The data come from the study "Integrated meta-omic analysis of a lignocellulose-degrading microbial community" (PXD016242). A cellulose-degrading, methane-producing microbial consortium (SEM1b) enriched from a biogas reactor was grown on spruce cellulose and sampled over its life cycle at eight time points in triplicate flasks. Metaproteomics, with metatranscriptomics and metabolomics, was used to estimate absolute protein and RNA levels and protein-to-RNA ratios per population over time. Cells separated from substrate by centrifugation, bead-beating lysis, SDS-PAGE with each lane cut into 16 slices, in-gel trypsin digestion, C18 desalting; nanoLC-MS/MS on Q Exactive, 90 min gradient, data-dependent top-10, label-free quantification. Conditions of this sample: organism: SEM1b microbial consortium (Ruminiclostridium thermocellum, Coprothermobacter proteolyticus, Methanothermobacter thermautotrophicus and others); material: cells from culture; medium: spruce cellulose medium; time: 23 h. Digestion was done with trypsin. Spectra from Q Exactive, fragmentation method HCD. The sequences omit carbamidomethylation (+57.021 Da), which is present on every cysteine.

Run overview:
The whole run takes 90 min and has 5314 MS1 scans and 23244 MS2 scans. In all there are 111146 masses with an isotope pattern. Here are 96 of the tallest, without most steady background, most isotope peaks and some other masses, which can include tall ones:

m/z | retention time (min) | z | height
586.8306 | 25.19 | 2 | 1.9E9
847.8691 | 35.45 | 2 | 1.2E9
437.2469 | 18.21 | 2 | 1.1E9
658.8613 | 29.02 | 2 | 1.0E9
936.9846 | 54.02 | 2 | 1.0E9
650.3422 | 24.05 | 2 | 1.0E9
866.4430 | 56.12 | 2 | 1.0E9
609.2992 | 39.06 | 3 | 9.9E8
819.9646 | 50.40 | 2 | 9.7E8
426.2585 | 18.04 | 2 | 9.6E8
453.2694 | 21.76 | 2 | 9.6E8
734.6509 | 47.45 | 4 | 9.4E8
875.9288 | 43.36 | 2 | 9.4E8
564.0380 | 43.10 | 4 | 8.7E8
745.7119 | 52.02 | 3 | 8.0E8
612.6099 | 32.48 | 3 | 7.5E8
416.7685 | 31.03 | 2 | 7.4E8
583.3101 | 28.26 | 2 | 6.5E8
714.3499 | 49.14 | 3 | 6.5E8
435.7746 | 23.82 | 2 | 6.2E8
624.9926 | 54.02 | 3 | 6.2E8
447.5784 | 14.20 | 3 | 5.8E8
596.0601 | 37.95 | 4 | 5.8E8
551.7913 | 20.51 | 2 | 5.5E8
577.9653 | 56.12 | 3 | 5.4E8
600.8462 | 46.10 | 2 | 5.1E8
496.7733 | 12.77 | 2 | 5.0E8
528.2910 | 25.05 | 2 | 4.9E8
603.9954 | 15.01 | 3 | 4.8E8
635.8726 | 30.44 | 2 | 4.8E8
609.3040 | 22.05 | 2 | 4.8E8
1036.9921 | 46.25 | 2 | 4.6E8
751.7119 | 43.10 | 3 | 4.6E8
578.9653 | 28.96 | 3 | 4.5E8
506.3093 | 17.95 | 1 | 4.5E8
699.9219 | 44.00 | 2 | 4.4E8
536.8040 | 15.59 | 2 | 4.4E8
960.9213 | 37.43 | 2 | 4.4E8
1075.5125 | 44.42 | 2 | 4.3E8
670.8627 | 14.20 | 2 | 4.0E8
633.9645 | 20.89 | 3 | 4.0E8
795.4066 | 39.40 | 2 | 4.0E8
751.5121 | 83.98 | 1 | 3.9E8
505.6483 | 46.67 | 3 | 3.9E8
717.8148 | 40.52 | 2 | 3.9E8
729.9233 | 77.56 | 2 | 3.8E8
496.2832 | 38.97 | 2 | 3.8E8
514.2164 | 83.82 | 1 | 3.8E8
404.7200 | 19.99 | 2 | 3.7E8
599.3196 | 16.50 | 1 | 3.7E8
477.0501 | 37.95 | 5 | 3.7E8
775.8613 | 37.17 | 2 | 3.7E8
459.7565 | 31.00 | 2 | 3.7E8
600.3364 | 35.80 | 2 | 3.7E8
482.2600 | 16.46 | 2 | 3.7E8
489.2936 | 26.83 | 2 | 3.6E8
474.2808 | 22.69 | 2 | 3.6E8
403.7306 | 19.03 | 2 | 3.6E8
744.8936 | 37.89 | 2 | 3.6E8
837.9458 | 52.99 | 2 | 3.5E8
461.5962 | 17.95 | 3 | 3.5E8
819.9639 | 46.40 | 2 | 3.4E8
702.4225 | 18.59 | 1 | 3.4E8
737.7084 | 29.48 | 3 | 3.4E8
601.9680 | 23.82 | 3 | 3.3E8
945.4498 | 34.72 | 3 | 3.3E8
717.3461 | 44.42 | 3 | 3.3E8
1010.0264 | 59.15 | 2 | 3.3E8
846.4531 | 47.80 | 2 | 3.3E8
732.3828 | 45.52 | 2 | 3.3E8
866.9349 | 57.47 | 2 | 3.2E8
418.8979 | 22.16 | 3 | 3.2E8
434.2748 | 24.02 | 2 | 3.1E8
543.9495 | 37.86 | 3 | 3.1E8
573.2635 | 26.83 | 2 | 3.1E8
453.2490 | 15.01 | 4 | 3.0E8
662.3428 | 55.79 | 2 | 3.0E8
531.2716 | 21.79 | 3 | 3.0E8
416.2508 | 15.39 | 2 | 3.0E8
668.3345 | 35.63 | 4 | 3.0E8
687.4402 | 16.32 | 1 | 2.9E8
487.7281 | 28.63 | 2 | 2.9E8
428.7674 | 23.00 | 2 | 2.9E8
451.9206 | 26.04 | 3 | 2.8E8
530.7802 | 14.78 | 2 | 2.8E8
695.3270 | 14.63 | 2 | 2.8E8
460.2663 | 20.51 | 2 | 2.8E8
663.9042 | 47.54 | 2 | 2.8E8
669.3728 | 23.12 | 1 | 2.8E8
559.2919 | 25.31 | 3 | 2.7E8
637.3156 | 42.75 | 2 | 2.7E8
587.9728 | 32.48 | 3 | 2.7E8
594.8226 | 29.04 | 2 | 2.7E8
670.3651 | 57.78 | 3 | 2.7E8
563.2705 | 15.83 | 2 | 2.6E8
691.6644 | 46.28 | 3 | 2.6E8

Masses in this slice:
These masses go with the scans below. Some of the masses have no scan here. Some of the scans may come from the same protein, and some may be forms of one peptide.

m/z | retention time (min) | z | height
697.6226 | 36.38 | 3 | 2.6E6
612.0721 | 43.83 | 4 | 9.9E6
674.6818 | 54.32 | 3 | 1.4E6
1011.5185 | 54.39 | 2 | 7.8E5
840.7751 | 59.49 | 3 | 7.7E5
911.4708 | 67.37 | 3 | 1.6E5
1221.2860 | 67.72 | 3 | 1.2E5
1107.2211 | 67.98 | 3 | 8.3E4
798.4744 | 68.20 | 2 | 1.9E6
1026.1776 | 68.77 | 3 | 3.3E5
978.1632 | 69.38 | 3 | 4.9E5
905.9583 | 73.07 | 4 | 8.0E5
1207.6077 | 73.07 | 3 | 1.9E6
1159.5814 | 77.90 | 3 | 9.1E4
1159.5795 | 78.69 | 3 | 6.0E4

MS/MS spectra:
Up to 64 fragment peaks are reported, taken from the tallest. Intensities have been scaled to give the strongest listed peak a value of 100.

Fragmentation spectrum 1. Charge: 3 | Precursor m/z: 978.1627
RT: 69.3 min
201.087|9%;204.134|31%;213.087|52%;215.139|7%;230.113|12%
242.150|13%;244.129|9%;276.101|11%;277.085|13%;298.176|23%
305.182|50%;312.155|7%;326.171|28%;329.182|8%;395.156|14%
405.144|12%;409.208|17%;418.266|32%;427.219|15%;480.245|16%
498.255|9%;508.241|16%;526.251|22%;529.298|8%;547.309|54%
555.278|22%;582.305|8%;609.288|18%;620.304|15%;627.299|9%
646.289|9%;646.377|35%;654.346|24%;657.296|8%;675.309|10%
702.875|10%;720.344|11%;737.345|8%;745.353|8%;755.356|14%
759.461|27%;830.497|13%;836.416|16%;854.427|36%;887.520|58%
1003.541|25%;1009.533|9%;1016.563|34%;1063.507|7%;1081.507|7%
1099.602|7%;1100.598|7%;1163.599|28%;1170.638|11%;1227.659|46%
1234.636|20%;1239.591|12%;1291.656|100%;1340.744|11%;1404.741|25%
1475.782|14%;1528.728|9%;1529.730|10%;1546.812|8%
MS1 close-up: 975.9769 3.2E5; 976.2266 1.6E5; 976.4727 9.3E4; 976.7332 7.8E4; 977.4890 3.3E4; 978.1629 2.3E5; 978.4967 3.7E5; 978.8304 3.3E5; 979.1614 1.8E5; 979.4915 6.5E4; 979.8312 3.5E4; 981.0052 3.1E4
Peak assignments: y2 204.134, y3 305.182, y4 418.266, y5 547.309, y6 646.377, y7 759.461, y8 830.497, y9 887.520, y10 1016.563, y11 1163.599, y11²⁺ 582.305, y12 1234.636, y13 1291.656, y14 1404.741, y14²⁺ 702.875, y15 1475.782, y16 1546.812, b2 201.087, b5 526.251, b6 627.299, b7 755.356, b8 854.427, b15 1528.728, y5-H2O 529.298, y11-CH4SO 1099.602, y12-CH4SO 1170.638, y13-CH4SO 1227.659, y14-CH4SO 1340.744, b4-H2O 395.156, b5-H2O 508.241, b6-H2O 609.288, b7-H2O 737.345, b8-H2O 836.416, b11-H2O 1081.507, a5 498.255, PD internal 213.087, IT internal 215.139, TQ internal 230.113, AIG internal 242.150, VGS internal 244.129, GAM[Oxidation] internal 276.101, M[Oxidation]E internal 277.085, PDI internal 326.171, TQV internal 329.182, GAM[Oxidation]E internal 405.144, PDIT internal 427.219, PDITQ internal 555.278, PDITQV internal 654.346, y11-CH4SO 13C 1100.598, b15 13C 1529.730
Putative peptide: EAPDITQVGSTWTAAIGAM[Oxidation]EGALVELTGK (confident, 99%)
From: Extracellular solute-binding protein family 1 (Cthe_1020, A3DE73, Acetivibrio thermocellus)

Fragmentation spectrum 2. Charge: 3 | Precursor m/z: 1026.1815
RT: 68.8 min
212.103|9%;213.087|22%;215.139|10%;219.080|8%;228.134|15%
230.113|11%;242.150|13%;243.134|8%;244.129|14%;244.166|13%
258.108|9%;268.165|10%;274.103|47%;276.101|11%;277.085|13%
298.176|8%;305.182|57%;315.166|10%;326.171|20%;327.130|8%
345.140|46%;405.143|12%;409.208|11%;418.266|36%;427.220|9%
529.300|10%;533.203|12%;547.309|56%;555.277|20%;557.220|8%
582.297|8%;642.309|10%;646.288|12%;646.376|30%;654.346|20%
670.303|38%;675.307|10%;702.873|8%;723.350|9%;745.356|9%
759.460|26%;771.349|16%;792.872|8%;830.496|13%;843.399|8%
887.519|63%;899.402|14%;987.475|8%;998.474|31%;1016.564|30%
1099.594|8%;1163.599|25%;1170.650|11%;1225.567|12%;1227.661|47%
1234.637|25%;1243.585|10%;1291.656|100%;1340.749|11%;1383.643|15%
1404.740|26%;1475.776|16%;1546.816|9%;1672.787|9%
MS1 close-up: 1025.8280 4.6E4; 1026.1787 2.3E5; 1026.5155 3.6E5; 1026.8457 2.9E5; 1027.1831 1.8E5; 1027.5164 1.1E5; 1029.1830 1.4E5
Relative to scan 1, the neutral mass is about 144.06 Da heavier. The peaks in common include that scan's y11, y11²⁺, y12, y13, y14, y14²⁺, y15 and y16. Moved by the same mass: that scan's b2 to 345.140 (b4 here), b5 to 670.303 (b7 here), b6 to 771.349 (b8 here), b7 to 899.402 (b9 here), b8 to 998.474 (b10 here).
Peak assignments: y3 305.182, y4 418.266, y5 547.309, y6 646.376, y7 759.460, y8 830.496, y9 887.519, y10 1016.564, y11 1163.599, y11²⁺ 582.297, y12 1234.637, y13 1291.656, y14 1404.740, y14²⁺ 702.873, y15 1475.776, y16 1546.816, b3 274.103, b4 345.140, b6 557.220, b7 670.303, b8 771.349, b9 899.402, b10 998.474, b13 1243.585, b17 1672.787, y5-H2O 529.300, y11-CH4SO 1099.594, y13-CH4SO 1227.661, y14-CH4SO 1340.749, b4-H2O 327.130, b13-H2O 1225.567, a7 642.309, TQ-H2O internal 212.103, PD internal 213.087, IT internal 215.139, AM[Oxidation] internal 219.080, QV internal 228.134, TQ internal 230.113, AIG internal 242.150, EL internal 243.134, VGS internal 244.129, GEA internal 258.108, GAM[Oxidation] internal 276.101, M[Oxidation]E internal 277.085, PDI internal 326.171, GAM[Oxidation]E internal 405.143, PDIT internal 427.220, PDITQ internal 555.277, PDITQV internal 654.346
Putative peptide: SGEAPDITQVGSTWTAAIGAM[Oxidation]EGALVELTGK (confident, 99%)
From: Extracellular solute-binding protein family 1 (Cthe_1020, A3DE73, Acetivibrio thermocellus)

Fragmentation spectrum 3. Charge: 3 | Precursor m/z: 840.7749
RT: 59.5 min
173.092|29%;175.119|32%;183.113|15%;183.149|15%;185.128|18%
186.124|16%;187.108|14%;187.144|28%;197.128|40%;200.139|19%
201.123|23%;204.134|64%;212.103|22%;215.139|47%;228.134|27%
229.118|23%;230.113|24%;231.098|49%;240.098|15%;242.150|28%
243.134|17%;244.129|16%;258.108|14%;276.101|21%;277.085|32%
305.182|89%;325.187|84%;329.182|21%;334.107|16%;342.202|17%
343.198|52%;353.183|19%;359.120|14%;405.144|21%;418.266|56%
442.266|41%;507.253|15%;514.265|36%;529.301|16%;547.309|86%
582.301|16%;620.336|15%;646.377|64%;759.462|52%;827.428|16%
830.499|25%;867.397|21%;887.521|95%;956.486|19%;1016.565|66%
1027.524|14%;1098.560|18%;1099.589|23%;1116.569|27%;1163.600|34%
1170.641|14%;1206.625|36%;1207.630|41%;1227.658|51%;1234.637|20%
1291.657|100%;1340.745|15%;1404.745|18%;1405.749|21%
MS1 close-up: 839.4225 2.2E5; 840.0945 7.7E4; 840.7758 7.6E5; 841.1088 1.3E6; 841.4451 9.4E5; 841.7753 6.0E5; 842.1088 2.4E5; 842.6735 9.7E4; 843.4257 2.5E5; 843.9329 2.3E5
Relative to scan 1, this peptide measures about 412.16 Da lighter. The peaks in common include scan 1's y8, y9, y10, y11, y11²⁺, y12, y13 and y14. Moved by the same mass: that scan's b6 to 215.139 (b2 here), b7 to 343.198 (b3 here), b8 to 442.266 (b4 here), b15 to 1116.569 (b11 here).
Peak assignments: y2 204.134, y3 305.182, y4 418.266, y5 547.309, y6 646.377, y7 759.462, y8 830.499, y9 887.521, y10 1016.565, y11 1163.600, y11²⁺ 582.301, y12 1234.637, y13 1291.657, y14 1404.745, b2 215.139, b3 343.198, b4 442.266, b11 1116.569, y2-H2O 186.124, y2-NH3 187.108, y4-NH3²⁺ 201.123, y5-H2O 529.301, y12-CH4SO 1170.641, y13-CH4SO 1227.658, y14-CH4SO 1340.745, b2-H2O 197.128, b3-H2O 325.187, b9-H2O 956.486, b10-H2O 1027.524, b11-H2O 1098.560, a2 187.144, TA internal 173.092, AI internal 185.128, QV-CO internal 200.139, TQ-H2O internal 212.103, QV internal 228.134, VE internal 229.118, TQ internal 230.113, EGA-H2O internal 240.098, AIG internal 242.150, EL internal 243.134, VGS internal 244.129, EGA internal 258.108, GAM[Oxidation] internal 276.101, M[Oxidation]E internal 277.085, TQV internal 329.182, M[Oxidation]EG internal 334.107, LVE internal 342.202, GAM[Oxidation]E internal 405.144, y14 13C 1405.749
Putative peptide: ITQVGSTWTAAIGAM[Oxidation]EGALVELTGK (confident, 99%)
From: Extracellular solute-binding protein family 1 (Cthe_1020, A3DE73, Acetivibrio thermocellus)

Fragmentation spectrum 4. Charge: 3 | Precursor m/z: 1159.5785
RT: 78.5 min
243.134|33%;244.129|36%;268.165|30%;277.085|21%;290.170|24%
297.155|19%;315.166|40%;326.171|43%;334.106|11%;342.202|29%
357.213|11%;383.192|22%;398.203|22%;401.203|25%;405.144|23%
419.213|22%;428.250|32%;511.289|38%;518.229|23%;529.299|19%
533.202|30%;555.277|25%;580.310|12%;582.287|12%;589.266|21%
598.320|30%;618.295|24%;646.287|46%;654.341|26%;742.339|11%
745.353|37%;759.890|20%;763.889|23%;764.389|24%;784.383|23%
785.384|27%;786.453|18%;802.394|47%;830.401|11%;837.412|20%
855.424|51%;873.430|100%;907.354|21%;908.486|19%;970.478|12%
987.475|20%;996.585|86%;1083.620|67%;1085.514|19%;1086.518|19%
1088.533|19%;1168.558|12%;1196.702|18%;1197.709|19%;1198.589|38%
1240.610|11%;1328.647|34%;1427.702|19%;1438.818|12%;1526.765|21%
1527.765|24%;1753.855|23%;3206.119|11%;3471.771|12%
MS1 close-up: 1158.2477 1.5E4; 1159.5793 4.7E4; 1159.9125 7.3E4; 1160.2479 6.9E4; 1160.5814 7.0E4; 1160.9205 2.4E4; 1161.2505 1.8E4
Peak assignments: y3 290.170, y4 419.213, b4 357.213, b5 428.250, b6 529.299, b9 802.394, b10 873.430, b11 970.478, b12 1085.514, b13 1198.589, b15 1427.702, b16 1526.765, y4-H2O 401.203, y11-H2O 1088.533, b3-H2O 268.165, b6-H2O 511.289, b7-H2O 598.320, b9-H2O 784.383, b10-H2O 855.424, b19-H2O 1753.855, TAA internal 244.129, TAAA internal 315.166, PDI internal 326.171, M[Oxidation]EG internal 334.106, LVE internal 342.202, GAM[Oxidation]E internal 405.144, PDITQ internal 555.277, PDITQV internal 654.341, b12 13C 1086.518, b16 13C 1527.765
Putative peptide: ITAAATSGEAPDITQVGSTWTAAIGAM[Oxidation]EGALVELTG (likely, 65%) / ITAAATSGEAPDITQVGSTW[Oxidation]TAAIGAMEGALVELTG (unlikely, 20%)
From: Extracellular solute-binding protein family 1 (Cthe_1020, A3DE73, Acetivibrio thermocellus)

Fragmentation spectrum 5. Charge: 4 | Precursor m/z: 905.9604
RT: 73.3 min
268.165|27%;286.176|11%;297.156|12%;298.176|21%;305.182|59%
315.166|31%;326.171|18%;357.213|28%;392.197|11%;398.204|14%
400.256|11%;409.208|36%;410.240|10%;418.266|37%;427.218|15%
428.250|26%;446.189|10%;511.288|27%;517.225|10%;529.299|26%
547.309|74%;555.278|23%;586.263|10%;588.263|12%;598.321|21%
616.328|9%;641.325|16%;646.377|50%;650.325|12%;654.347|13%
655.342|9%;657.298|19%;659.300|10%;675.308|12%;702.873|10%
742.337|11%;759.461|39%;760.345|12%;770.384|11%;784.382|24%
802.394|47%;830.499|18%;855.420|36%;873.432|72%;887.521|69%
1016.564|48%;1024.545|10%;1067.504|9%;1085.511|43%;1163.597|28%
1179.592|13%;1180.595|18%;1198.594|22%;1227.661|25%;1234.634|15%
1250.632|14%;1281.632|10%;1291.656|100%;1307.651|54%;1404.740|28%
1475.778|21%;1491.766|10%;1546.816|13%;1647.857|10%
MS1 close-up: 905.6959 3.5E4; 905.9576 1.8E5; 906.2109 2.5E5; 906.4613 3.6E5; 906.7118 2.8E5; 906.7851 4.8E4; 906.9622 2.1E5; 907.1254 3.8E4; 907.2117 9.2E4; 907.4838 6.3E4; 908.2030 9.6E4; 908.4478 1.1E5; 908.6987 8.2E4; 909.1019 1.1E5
Compared with scan 2, this peptide measures about 544.29 Da heavier. Recurring here: that scan's y3, y4, y5, y6, y7, y8, y9 and y10.
Peak assignments: y3 305.182, y4 418.266, y5 547.309, y6 646.377, y7 759.461, y8 830.499, y9 887.521, y10 1016.564, y11 1179.592, y12 1250.632, y13 1307.651, y15 1491.766, b3 286.176, b4 357.213, b5 428.250, b6 529.299, b7 616.328, b9 802.394, b10 873.432, b12 1085.511, b13 1198.594, y4-H2O 400.256, b3-H2O 268.165, b5-H2O 410.240, b6-H2O 511.288, b7-H2O 598.321, b8-H2O 655.342, b9-H2O 784.382, b10-H2O 855.420, b12-H2O 1067.504, b13-H2O 1180.595, b14-H2O 1281.632, TAAA internal 315.166, PDI internal 326.171, PDIT internal 427.218, PDITQ internal 555.278, PDITQV internal 654.347
Putative peptide: ITAAATSGEAPDITQVGSTWTAAIGAM[Dioxidation]EGALVELTGK (probable, 90%)
From: Extracellular solute-binding protein family 1 (Cthe_1020, A3DE73, Acetivibrio thermocellus)

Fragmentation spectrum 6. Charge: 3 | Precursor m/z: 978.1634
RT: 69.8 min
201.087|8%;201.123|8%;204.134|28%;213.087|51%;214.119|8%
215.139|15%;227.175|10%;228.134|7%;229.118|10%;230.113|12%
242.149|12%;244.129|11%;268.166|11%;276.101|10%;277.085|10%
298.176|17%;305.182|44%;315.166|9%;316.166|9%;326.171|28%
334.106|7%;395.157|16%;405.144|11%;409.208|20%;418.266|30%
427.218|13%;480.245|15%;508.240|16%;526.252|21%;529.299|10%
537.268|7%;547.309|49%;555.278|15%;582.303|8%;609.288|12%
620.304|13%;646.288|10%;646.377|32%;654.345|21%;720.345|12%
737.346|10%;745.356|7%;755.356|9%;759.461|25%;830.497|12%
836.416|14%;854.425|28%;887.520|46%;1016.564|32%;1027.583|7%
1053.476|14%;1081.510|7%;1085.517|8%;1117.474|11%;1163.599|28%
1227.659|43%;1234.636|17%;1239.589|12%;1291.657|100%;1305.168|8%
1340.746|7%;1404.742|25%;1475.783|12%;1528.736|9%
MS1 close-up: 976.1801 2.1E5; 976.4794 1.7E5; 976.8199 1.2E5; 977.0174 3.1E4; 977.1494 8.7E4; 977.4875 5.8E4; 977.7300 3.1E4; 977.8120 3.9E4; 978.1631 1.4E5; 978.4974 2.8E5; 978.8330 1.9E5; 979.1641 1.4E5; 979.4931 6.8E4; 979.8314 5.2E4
Same precursor as scan 1 and at about the same time. The peaks in common include that scan's y9, y10, y11, y11²⁺, y12, y13, y14 and y15.
Peak assignments: y2 204.134, y3 305.182, y4 418.266, y5 547.309, y6 646.377, y7 759.461, y8 830.497, y9 887.520, y10 1016.564, y11 1163.599, y11²⁺ 582.303, y12 1234.636, y13 1291.657, y14 1404.742, y15 1475.783, b2 201.087, b5 526.252, b7 755.356, b8 854.425, b15 1528.736, y4-NH3²⁺ 201.123, y5-H2O 529.299, y13-CH4SO 1227.659, y14-CH4SO 1340.746, b4-H2O 395.157, b5-H2O 508.240, b6-H2O 609.288, b7-H2O 737.346, b8-H2O 836.416, b11-H2O 1081.510, PD internal 213.087, IT internal 215.139, QV internal 228.134, DI internal 229.118, TQ internal 230.113, AIG internal 242.149, VGS internal 244.129, GAM[Oxidation] internal 276.101, M[Oxidation]E internal 277.085, PDI internal 326.171, M[Oxidation]EG internal 334.106, GAM[Oxidation]E internal 405.144, PDIT internal 427.218, PDITQ internal 555.278, PDITQV internal 654.345
Putative peptide: EAPDITQVGSTWTAAIGAM[Oxidation]EGALVELTGK (confident, 99%)
From: Extracellular solute-binding protein family 1 (Cthe_1020, A3DE73, Acetivibrio thermocellus)

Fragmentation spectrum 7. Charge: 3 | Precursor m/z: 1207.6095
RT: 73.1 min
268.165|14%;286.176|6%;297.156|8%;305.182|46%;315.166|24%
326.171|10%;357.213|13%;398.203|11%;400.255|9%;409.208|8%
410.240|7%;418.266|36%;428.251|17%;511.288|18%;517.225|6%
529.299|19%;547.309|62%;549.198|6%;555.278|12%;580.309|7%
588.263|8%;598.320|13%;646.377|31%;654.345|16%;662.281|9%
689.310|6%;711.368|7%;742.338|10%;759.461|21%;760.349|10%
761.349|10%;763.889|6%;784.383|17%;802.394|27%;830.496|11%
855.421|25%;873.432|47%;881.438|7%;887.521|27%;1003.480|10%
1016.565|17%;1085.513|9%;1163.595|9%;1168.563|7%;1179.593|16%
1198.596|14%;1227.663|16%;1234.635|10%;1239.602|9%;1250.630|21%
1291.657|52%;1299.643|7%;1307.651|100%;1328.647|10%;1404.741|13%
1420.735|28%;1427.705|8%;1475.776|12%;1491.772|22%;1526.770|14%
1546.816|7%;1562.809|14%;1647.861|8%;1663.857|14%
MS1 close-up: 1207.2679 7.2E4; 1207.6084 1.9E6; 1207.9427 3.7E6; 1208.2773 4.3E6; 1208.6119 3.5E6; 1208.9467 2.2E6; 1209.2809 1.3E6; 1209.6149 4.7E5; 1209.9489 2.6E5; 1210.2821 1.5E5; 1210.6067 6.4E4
Same neutral mass as scan 5, at another charge and at about the same time. Recurring here: that scan's y7, y8, y9, y10, y11, y12, y13 and y15.
Peak assignments: y3 305.182, y4 418.266, y5 547.309, y6 646.377, y7 759.461, y8 830.496, y9 887.521, y10 1016.565, y11 1179.593, y12 1250.630, y13 1307.651, y14 1420.735, y15 1491.772, y16 1562.809, y17 1663.857, b3 286.176, b4 357.213, b5 428.251, b6 529.299, b9 802.394, b10 873.432, b12 1085.513, b13 1198.596, b14 1299.643, b15 1427.705, b16 1526.770, y4-H2O 400.255, b3-H2O 268.165, b5-H2O 410.240, b6-H2O 511.288, b7-H2O 598.320, b9-H2O 784.383, b10-H2O 855.421, TAAA internal 315.166, PDI internal 326.171, PDITQ internal 555.278, PDITQV internal 654.345
Putative peptide: ITAAATSGEAPDITQVGSTWTAAIGAM[Dioxidation]EGALVELTGK (probable, 90%)
From: Extracellular solute-binding protein family 1 (Cthe_1020, A3DE73, Acetivibrio thermocellus)

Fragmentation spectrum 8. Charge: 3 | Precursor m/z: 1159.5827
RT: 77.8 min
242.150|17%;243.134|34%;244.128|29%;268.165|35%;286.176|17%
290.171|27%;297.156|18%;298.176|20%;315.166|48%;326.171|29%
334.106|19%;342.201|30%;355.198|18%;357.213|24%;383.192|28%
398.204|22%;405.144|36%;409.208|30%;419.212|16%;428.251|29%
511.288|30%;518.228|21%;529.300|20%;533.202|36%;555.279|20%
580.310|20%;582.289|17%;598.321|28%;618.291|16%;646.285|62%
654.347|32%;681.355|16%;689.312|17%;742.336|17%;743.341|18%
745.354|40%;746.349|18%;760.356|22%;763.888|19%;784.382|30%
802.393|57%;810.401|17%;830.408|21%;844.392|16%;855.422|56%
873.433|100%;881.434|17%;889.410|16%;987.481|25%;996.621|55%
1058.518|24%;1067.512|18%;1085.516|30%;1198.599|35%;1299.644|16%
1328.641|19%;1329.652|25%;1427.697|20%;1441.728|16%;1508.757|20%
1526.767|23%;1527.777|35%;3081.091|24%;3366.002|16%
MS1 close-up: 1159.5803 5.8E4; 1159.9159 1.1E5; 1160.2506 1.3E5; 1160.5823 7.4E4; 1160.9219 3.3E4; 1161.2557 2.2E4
Compared with scan 7, this peptide measures about 144.08 Da lighter. Shared peaks include that scan's b6, b9, b10, b12, b13, b14, b15 and b16.
Peak assignments: y3 290.171, y4 419.212, b3 286.176, b4 357.213, b5 428.251, b6 529.300, b9 802.393, b10 873.433, b12 1085.516, b13 1198.599, b14 1299.644, b15 1427.697, b16 1526.767, y14-H2O 1329.652, b3-H2O 268.165, b6-H2O 511.288, b7-H2O 598.321, b9-H2O 784.382, b10-H2O 855.422, b12-H2O 1067.512, b16-H2O 1508.757, AIG internal 242.150, TAA internal 244.128, TAAA internal 315.166, PDI internal 326.171, M[Oxidation]EG internal 334.106, LVE internal 342.201, GAM[Oxidation]E internal 405.144, PDITQ internal 555.279, PDITQV internal 654.347, b16 13C 1527.777
Putative peptide: ITAAATSGEAPDITQVGSTWTAAIGAM[Oxidation]EGALVELTG (likely, 70%) / ITAAATSGEAPDITQVGSTW[Oxidation]TAAIGAMEGALVELTG (unlikely, 20%)
From: Extracellular solute-binding protein family 1 (Cthe_1020, A3DE73, Acetivibrio thermocellus)

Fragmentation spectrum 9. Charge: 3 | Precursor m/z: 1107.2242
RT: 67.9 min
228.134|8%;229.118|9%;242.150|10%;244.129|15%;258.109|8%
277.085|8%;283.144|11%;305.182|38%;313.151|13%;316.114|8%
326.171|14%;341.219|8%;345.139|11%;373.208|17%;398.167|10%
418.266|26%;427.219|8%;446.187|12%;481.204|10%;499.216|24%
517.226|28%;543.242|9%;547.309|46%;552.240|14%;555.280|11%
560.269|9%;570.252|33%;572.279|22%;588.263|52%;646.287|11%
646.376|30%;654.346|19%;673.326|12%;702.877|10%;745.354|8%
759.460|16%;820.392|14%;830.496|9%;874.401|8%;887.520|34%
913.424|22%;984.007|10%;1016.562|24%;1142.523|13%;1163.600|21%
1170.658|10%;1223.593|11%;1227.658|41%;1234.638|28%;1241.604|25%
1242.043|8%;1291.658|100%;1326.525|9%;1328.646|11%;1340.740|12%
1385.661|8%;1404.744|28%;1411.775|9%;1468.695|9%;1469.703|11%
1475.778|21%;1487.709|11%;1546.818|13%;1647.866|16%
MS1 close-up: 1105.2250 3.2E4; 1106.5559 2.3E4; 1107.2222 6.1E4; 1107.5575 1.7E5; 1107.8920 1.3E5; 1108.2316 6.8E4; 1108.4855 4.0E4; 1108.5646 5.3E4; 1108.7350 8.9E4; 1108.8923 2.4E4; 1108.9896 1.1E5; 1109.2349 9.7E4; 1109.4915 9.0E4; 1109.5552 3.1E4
Relative to scan 2, the neutral mass is about 243.13 Da heavier. The peaks in common include scan 2's y10, y11, y12, y13, y14, y14²⁺, y15 and y16. Moved by the same mass: that scan's b3 to 517.226 (b6 here), b4 to 588.263 (b7 here), b7 to 913.424 (b10 here), b9 to 1142.523 (b12 here), b10 to 1241.604 (b13 here).
Peak assignments: y3 305.182, y4 418.266, y5 547.309, y6 646.376, y7 759.460, y8 830.496, y9 887.520, y10 1016.562, y11 1163.600, y12 1234.638, y13 1291.658, y14 1404.744, y14²⁺ 702.877, y15 1475.778, y16 1546.818, y17 1647.866, b3 244.129, b6 517.226, b7 588.263, b10 913.424, b12 1142.523, b13 1241.604, b15 1385.661, y13-CH4SO 1227.658, y14-CH4SO 1340.740, y15-CH4SO 1411.775, b4-H2O 313.151, b6-H2O 499.216, b7-H2O 570.252, b13-H2O 1223.593, b16-H2O 1468.695, a7 560.269, QV internal 228.134, DI internal 229.118, AIG internal 242.150, GEA internal 258.109, M[Oxidation]E internal 277.085, PDI internal 326.171, GALV internal 341.219, SGEA internal 345.139, PDIT internal 427.219, PDITQ internal 555.280, PDITQV internal 654.346, b16-H2O 13C 1469.703
Putative peptide: AATSGEAPDITQVGSTWTAAIGAM[Oxidation]EGALVELTGK (confident, 99%)
From: Extracellular solute-binding protein family 1 (Cthe_1020, A3DE73, Acetivibrio thermocellus)

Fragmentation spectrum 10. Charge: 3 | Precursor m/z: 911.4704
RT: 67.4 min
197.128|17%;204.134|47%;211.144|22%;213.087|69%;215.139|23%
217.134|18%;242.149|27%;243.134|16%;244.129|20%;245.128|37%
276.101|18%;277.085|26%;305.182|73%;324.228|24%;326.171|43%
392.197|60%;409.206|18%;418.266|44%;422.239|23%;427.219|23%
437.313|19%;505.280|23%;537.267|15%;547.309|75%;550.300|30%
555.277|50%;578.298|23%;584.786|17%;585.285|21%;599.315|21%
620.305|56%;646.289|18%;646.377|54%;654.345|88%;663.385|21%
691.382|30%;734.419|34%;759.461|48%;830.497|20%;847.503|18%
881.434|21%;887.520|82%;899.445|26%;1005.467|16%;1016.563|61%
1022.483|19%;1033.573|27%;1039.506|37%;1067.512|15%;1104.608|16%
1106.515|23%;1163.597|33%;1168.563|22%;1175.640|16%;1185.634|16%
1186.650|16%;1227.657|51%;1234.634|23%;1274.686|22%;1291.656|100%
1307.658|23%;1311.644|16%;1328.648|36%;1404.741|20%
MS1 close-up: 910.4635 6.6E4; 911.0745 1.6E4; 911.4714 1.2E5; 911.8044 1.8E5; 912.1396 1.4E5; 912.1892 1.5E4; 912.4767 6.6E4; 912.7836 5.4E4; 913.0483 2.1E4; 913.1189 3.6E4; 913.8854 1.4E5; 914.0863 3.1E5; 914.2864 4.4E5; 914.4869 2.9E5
Against scan 1, this peptide measures about 200.08 Da lighter. Shared peaks include scan 1's y7, y8, y9, y10, y11, y12, y13 and y14. Shifted by that mass: scan 1's b5 to 326.171 (b3 here), b6 to 427.219 (b4 here), b7 to 555.277 (b5 here), b8 to 654.345 (b6 here), b15 to 1328.648 (b13 here).
Peak assignments: y2 204.134, y3 305.182, y4 418.266, y5 547.309, y6 646.377, y7 759.461, y8 830.497, y9 887.520, y10 1016.563, y11 1163.597, y12 1234.634, y13 1291.656, y14 1404.741, b2 213.087, b3 326.171, b4 427.219, b5 555.277, b6 654.345, b9 899.445, b13 1328.648, y13-CH4SO 1227.657, b4-H2O 409.206, b5-H2O 537.267, b9-H2O 881.434, b10-H2O 1067.512, b11-H2O 1168.563, IT-H2O internal 197.128, IT internal 215.139, AIG internal 242.149, EL internal 243.134, VGS internal 244.129, GAM[Oxidation] internal 276.101, M[Oxidation]E internal 277.085
Putative peptide: PDITQVGSTWTAAIGAM[Oxidation]EGALVELTGK (confident, 99%)
From: Extracellular solute-binding protein family 1 (Cthe_1020, A3DE73, Acetivibrio thermocellus)

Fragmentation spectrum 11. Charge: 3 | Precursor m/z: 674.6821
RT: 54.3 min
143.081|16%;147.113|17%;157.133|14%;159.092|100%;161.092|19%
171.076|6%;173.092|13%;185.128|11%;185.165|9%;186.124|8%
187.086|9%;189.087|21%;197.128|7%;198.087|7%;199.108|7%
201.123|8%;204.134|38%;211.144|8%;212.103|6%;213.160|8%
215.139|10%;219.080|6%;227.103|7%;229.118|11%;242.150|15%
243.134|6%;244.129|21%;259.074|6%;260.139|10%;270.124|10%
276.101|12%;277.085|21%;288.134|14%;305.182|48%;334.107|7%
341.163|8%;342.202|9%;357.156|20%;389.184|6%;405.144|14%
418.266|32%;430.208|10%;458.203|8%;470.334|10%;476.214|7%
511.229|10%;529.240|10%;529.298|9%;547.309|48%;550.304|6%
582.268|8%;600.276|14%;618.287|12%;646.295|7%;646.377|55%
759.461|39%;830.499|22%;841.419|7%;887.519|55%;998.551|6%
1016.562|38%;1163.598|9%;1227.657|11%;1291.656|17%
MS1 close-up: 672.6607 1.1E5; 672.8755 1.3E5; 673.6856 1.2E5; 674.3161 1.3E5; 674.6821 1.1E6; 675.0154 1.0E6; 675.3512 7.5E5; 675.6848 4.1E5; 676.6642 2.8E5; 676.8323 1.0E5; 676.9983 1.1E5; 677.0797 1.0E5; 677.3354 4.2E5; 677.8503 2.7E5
Against scan 3, this peptide measures about 498.28 Da lighter. Shared peaks include that scan's y5, y6, y7, y8, y9, y10, y11 and y13. Moved by the same mass: that scan's b11 to 618.287 (b6 here).
Peak assignments: y1 147.113, y2 204.134, y3 305.182, y4 418.266, y5 547.309, y6 646.377, y7 759.461, y8 830.499, y9 887.519, y10 1016.562, y11 1163.598, y13 1291.656, b2 189.087, b4 476.214, b6 618.287, y2-H2O 186.124, y4-NH3²⁺ 201.123, y5-H2O 529.298, y10-H2O 998.551, y13-CH4SO 1227.657, b2-H2O 171.076, b3-H2O 357.156, b4-H2O 458.203, b5-H2O 529.240, b6-H2O 600.276, b9-H2O 841.419, a2 161.092, AA internal 143.081, AI-CO internal 157.133, TA internal 173.092, AI internal 185.128, LV-CO internal 185.165, LT-H2O internal 197.128, LV internal 213.160, LT internal 215.139, AM[Oxidation] internal 219.080, VE internal 229.118, AIG internal 242.150, EL internal 243.134, TAA internal 244.129, M[Oxidation]E-H2O internal 259.074, TW-CO internal 260.139, TW-H2O internal 270.124, GAM[Oxidation] internal 276.101, M[Oxidation]E internal 277.085, TW internal 288.134, M[Oxidation]EG internal 334.107, LVE internal 342.202, TWT internal 389.184, GAM[Oxidation]E internal 405.144, WTAA internal 430.208, immonium W 159.092
Putative peptide: STWTAAIGAM[Oxidation]EGALVELTGK (confident, 99%)
From: Extracellular solute-binding protein family 1 (Cthe_1020, A3DE73, Acetivibrio thermocellus)

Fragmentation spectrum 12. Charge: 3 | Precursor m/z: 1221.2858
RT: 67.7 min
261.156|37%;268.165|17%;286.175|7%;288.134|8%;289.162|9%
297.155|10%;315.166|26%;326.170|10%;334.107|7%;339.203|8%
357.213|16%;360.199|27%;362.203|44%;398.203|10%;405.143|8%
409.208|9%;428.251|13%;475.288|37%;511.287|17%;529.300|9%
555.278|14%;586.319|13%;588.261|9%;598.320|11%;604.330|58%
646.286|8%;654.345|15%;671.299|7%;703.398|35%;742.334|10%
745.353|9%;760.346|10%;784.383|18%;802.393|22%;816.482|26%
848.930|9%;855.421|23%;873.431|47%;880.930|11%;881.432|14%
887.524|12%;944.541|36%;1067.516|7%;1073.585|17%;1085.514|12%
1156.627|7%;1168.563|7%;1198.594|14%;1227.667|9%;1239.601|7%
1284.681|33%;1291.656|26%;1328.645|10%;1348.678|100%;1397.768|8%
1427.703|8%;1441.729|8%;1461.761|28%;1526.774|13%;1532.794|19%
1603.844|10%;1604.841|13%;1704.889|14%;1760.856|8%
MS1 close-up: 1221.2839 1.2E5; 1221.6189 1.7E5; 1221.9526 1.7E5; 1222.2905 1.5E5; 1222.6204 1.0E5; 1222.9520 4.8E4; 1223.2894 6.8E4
Peak assignments: none
Putative peptide: unassigned

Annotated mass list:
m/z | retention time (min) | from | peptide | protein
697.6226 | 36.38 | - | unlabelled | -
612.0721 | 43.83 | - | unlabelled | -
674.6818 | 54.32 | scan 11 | STWTAAIGAM[Oxidation]EGALVELTGK | Extracellular solute-binding protein family 1 (A3DE73)
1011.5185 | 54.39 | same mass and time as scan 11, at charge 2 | STWTAAIGAM[Oxidation]EGALVELTGK | Extracellular solute-binding protein family 1 (A3DE73)
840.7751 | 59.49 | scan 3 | ITQVGSTWTAAIGAM[Oxidation]EGALVELTGK | Extracellular solute-binding protein family 1 (A3DE73)
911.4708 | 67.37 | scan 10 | PDITQVGSTWTAAIGAM[Oxidation]EGALVELTGK | Extracellular solute-binding protein family 1 (A3DE73)
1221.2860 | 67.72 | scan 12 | unlabelled | -
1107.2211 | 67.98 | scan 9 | AATSGEAPDITQVGSTWTAAIGAM[Oxidation]EGALVELTGK | Extracellular solute-binding protein family 1 (A3DE73)
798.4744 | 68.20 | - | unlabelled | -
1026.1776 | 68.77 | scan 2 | SGEAPDITQVGSTWTAAIGAM[Oxidation]EGALVELTGK | Extracellular solute-binding protein family 1 (A3DE73)
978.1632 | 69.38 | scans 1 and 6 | EAPDITQVGSTWTAAIGAM[Oxidation]EGALVELTGK | Extracellular solute-binding protein family 1 (A3DE73)
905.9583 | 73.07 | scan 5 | ITAAATSGEAPDITQVGSTWTAAIGAM[Dioxidation]EGALVELTGK | Extracellular solute-binding protein family 1 (A3DE73)
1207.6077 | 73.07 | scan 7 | ITAAATSGEAPDITQVGSTWTAAIGAM[Dioxidation]EGALVELTGK | Extracellular solute-binding protein family 1 (A3DE73)
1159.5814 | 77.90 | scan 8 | ITAAATSGEAPDITQVGSTWTAAIGAM[Oxidation]EGALVELTG (site uncertain) | Extracellular solute-binding protein family 1 (A3DE73)
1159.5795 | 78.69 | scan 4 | ITAAATSGEAPDITQVGSTWTAAIGAM[Oxidation]EGALVELTG (site uncertain) | Extracellular solute-binding protein family 1 (A3DE73)

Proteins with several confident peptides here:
- Scans 1, 2, 3, 4, 5, 6, 7, 8, 9, 10 and 11: 8 peptides of Extracellular solute-binding protein family 1 (Cthe_1020, A3DE73, Acetivibrio thermocellus). These scans cover residues 97-133 of its 459 residues.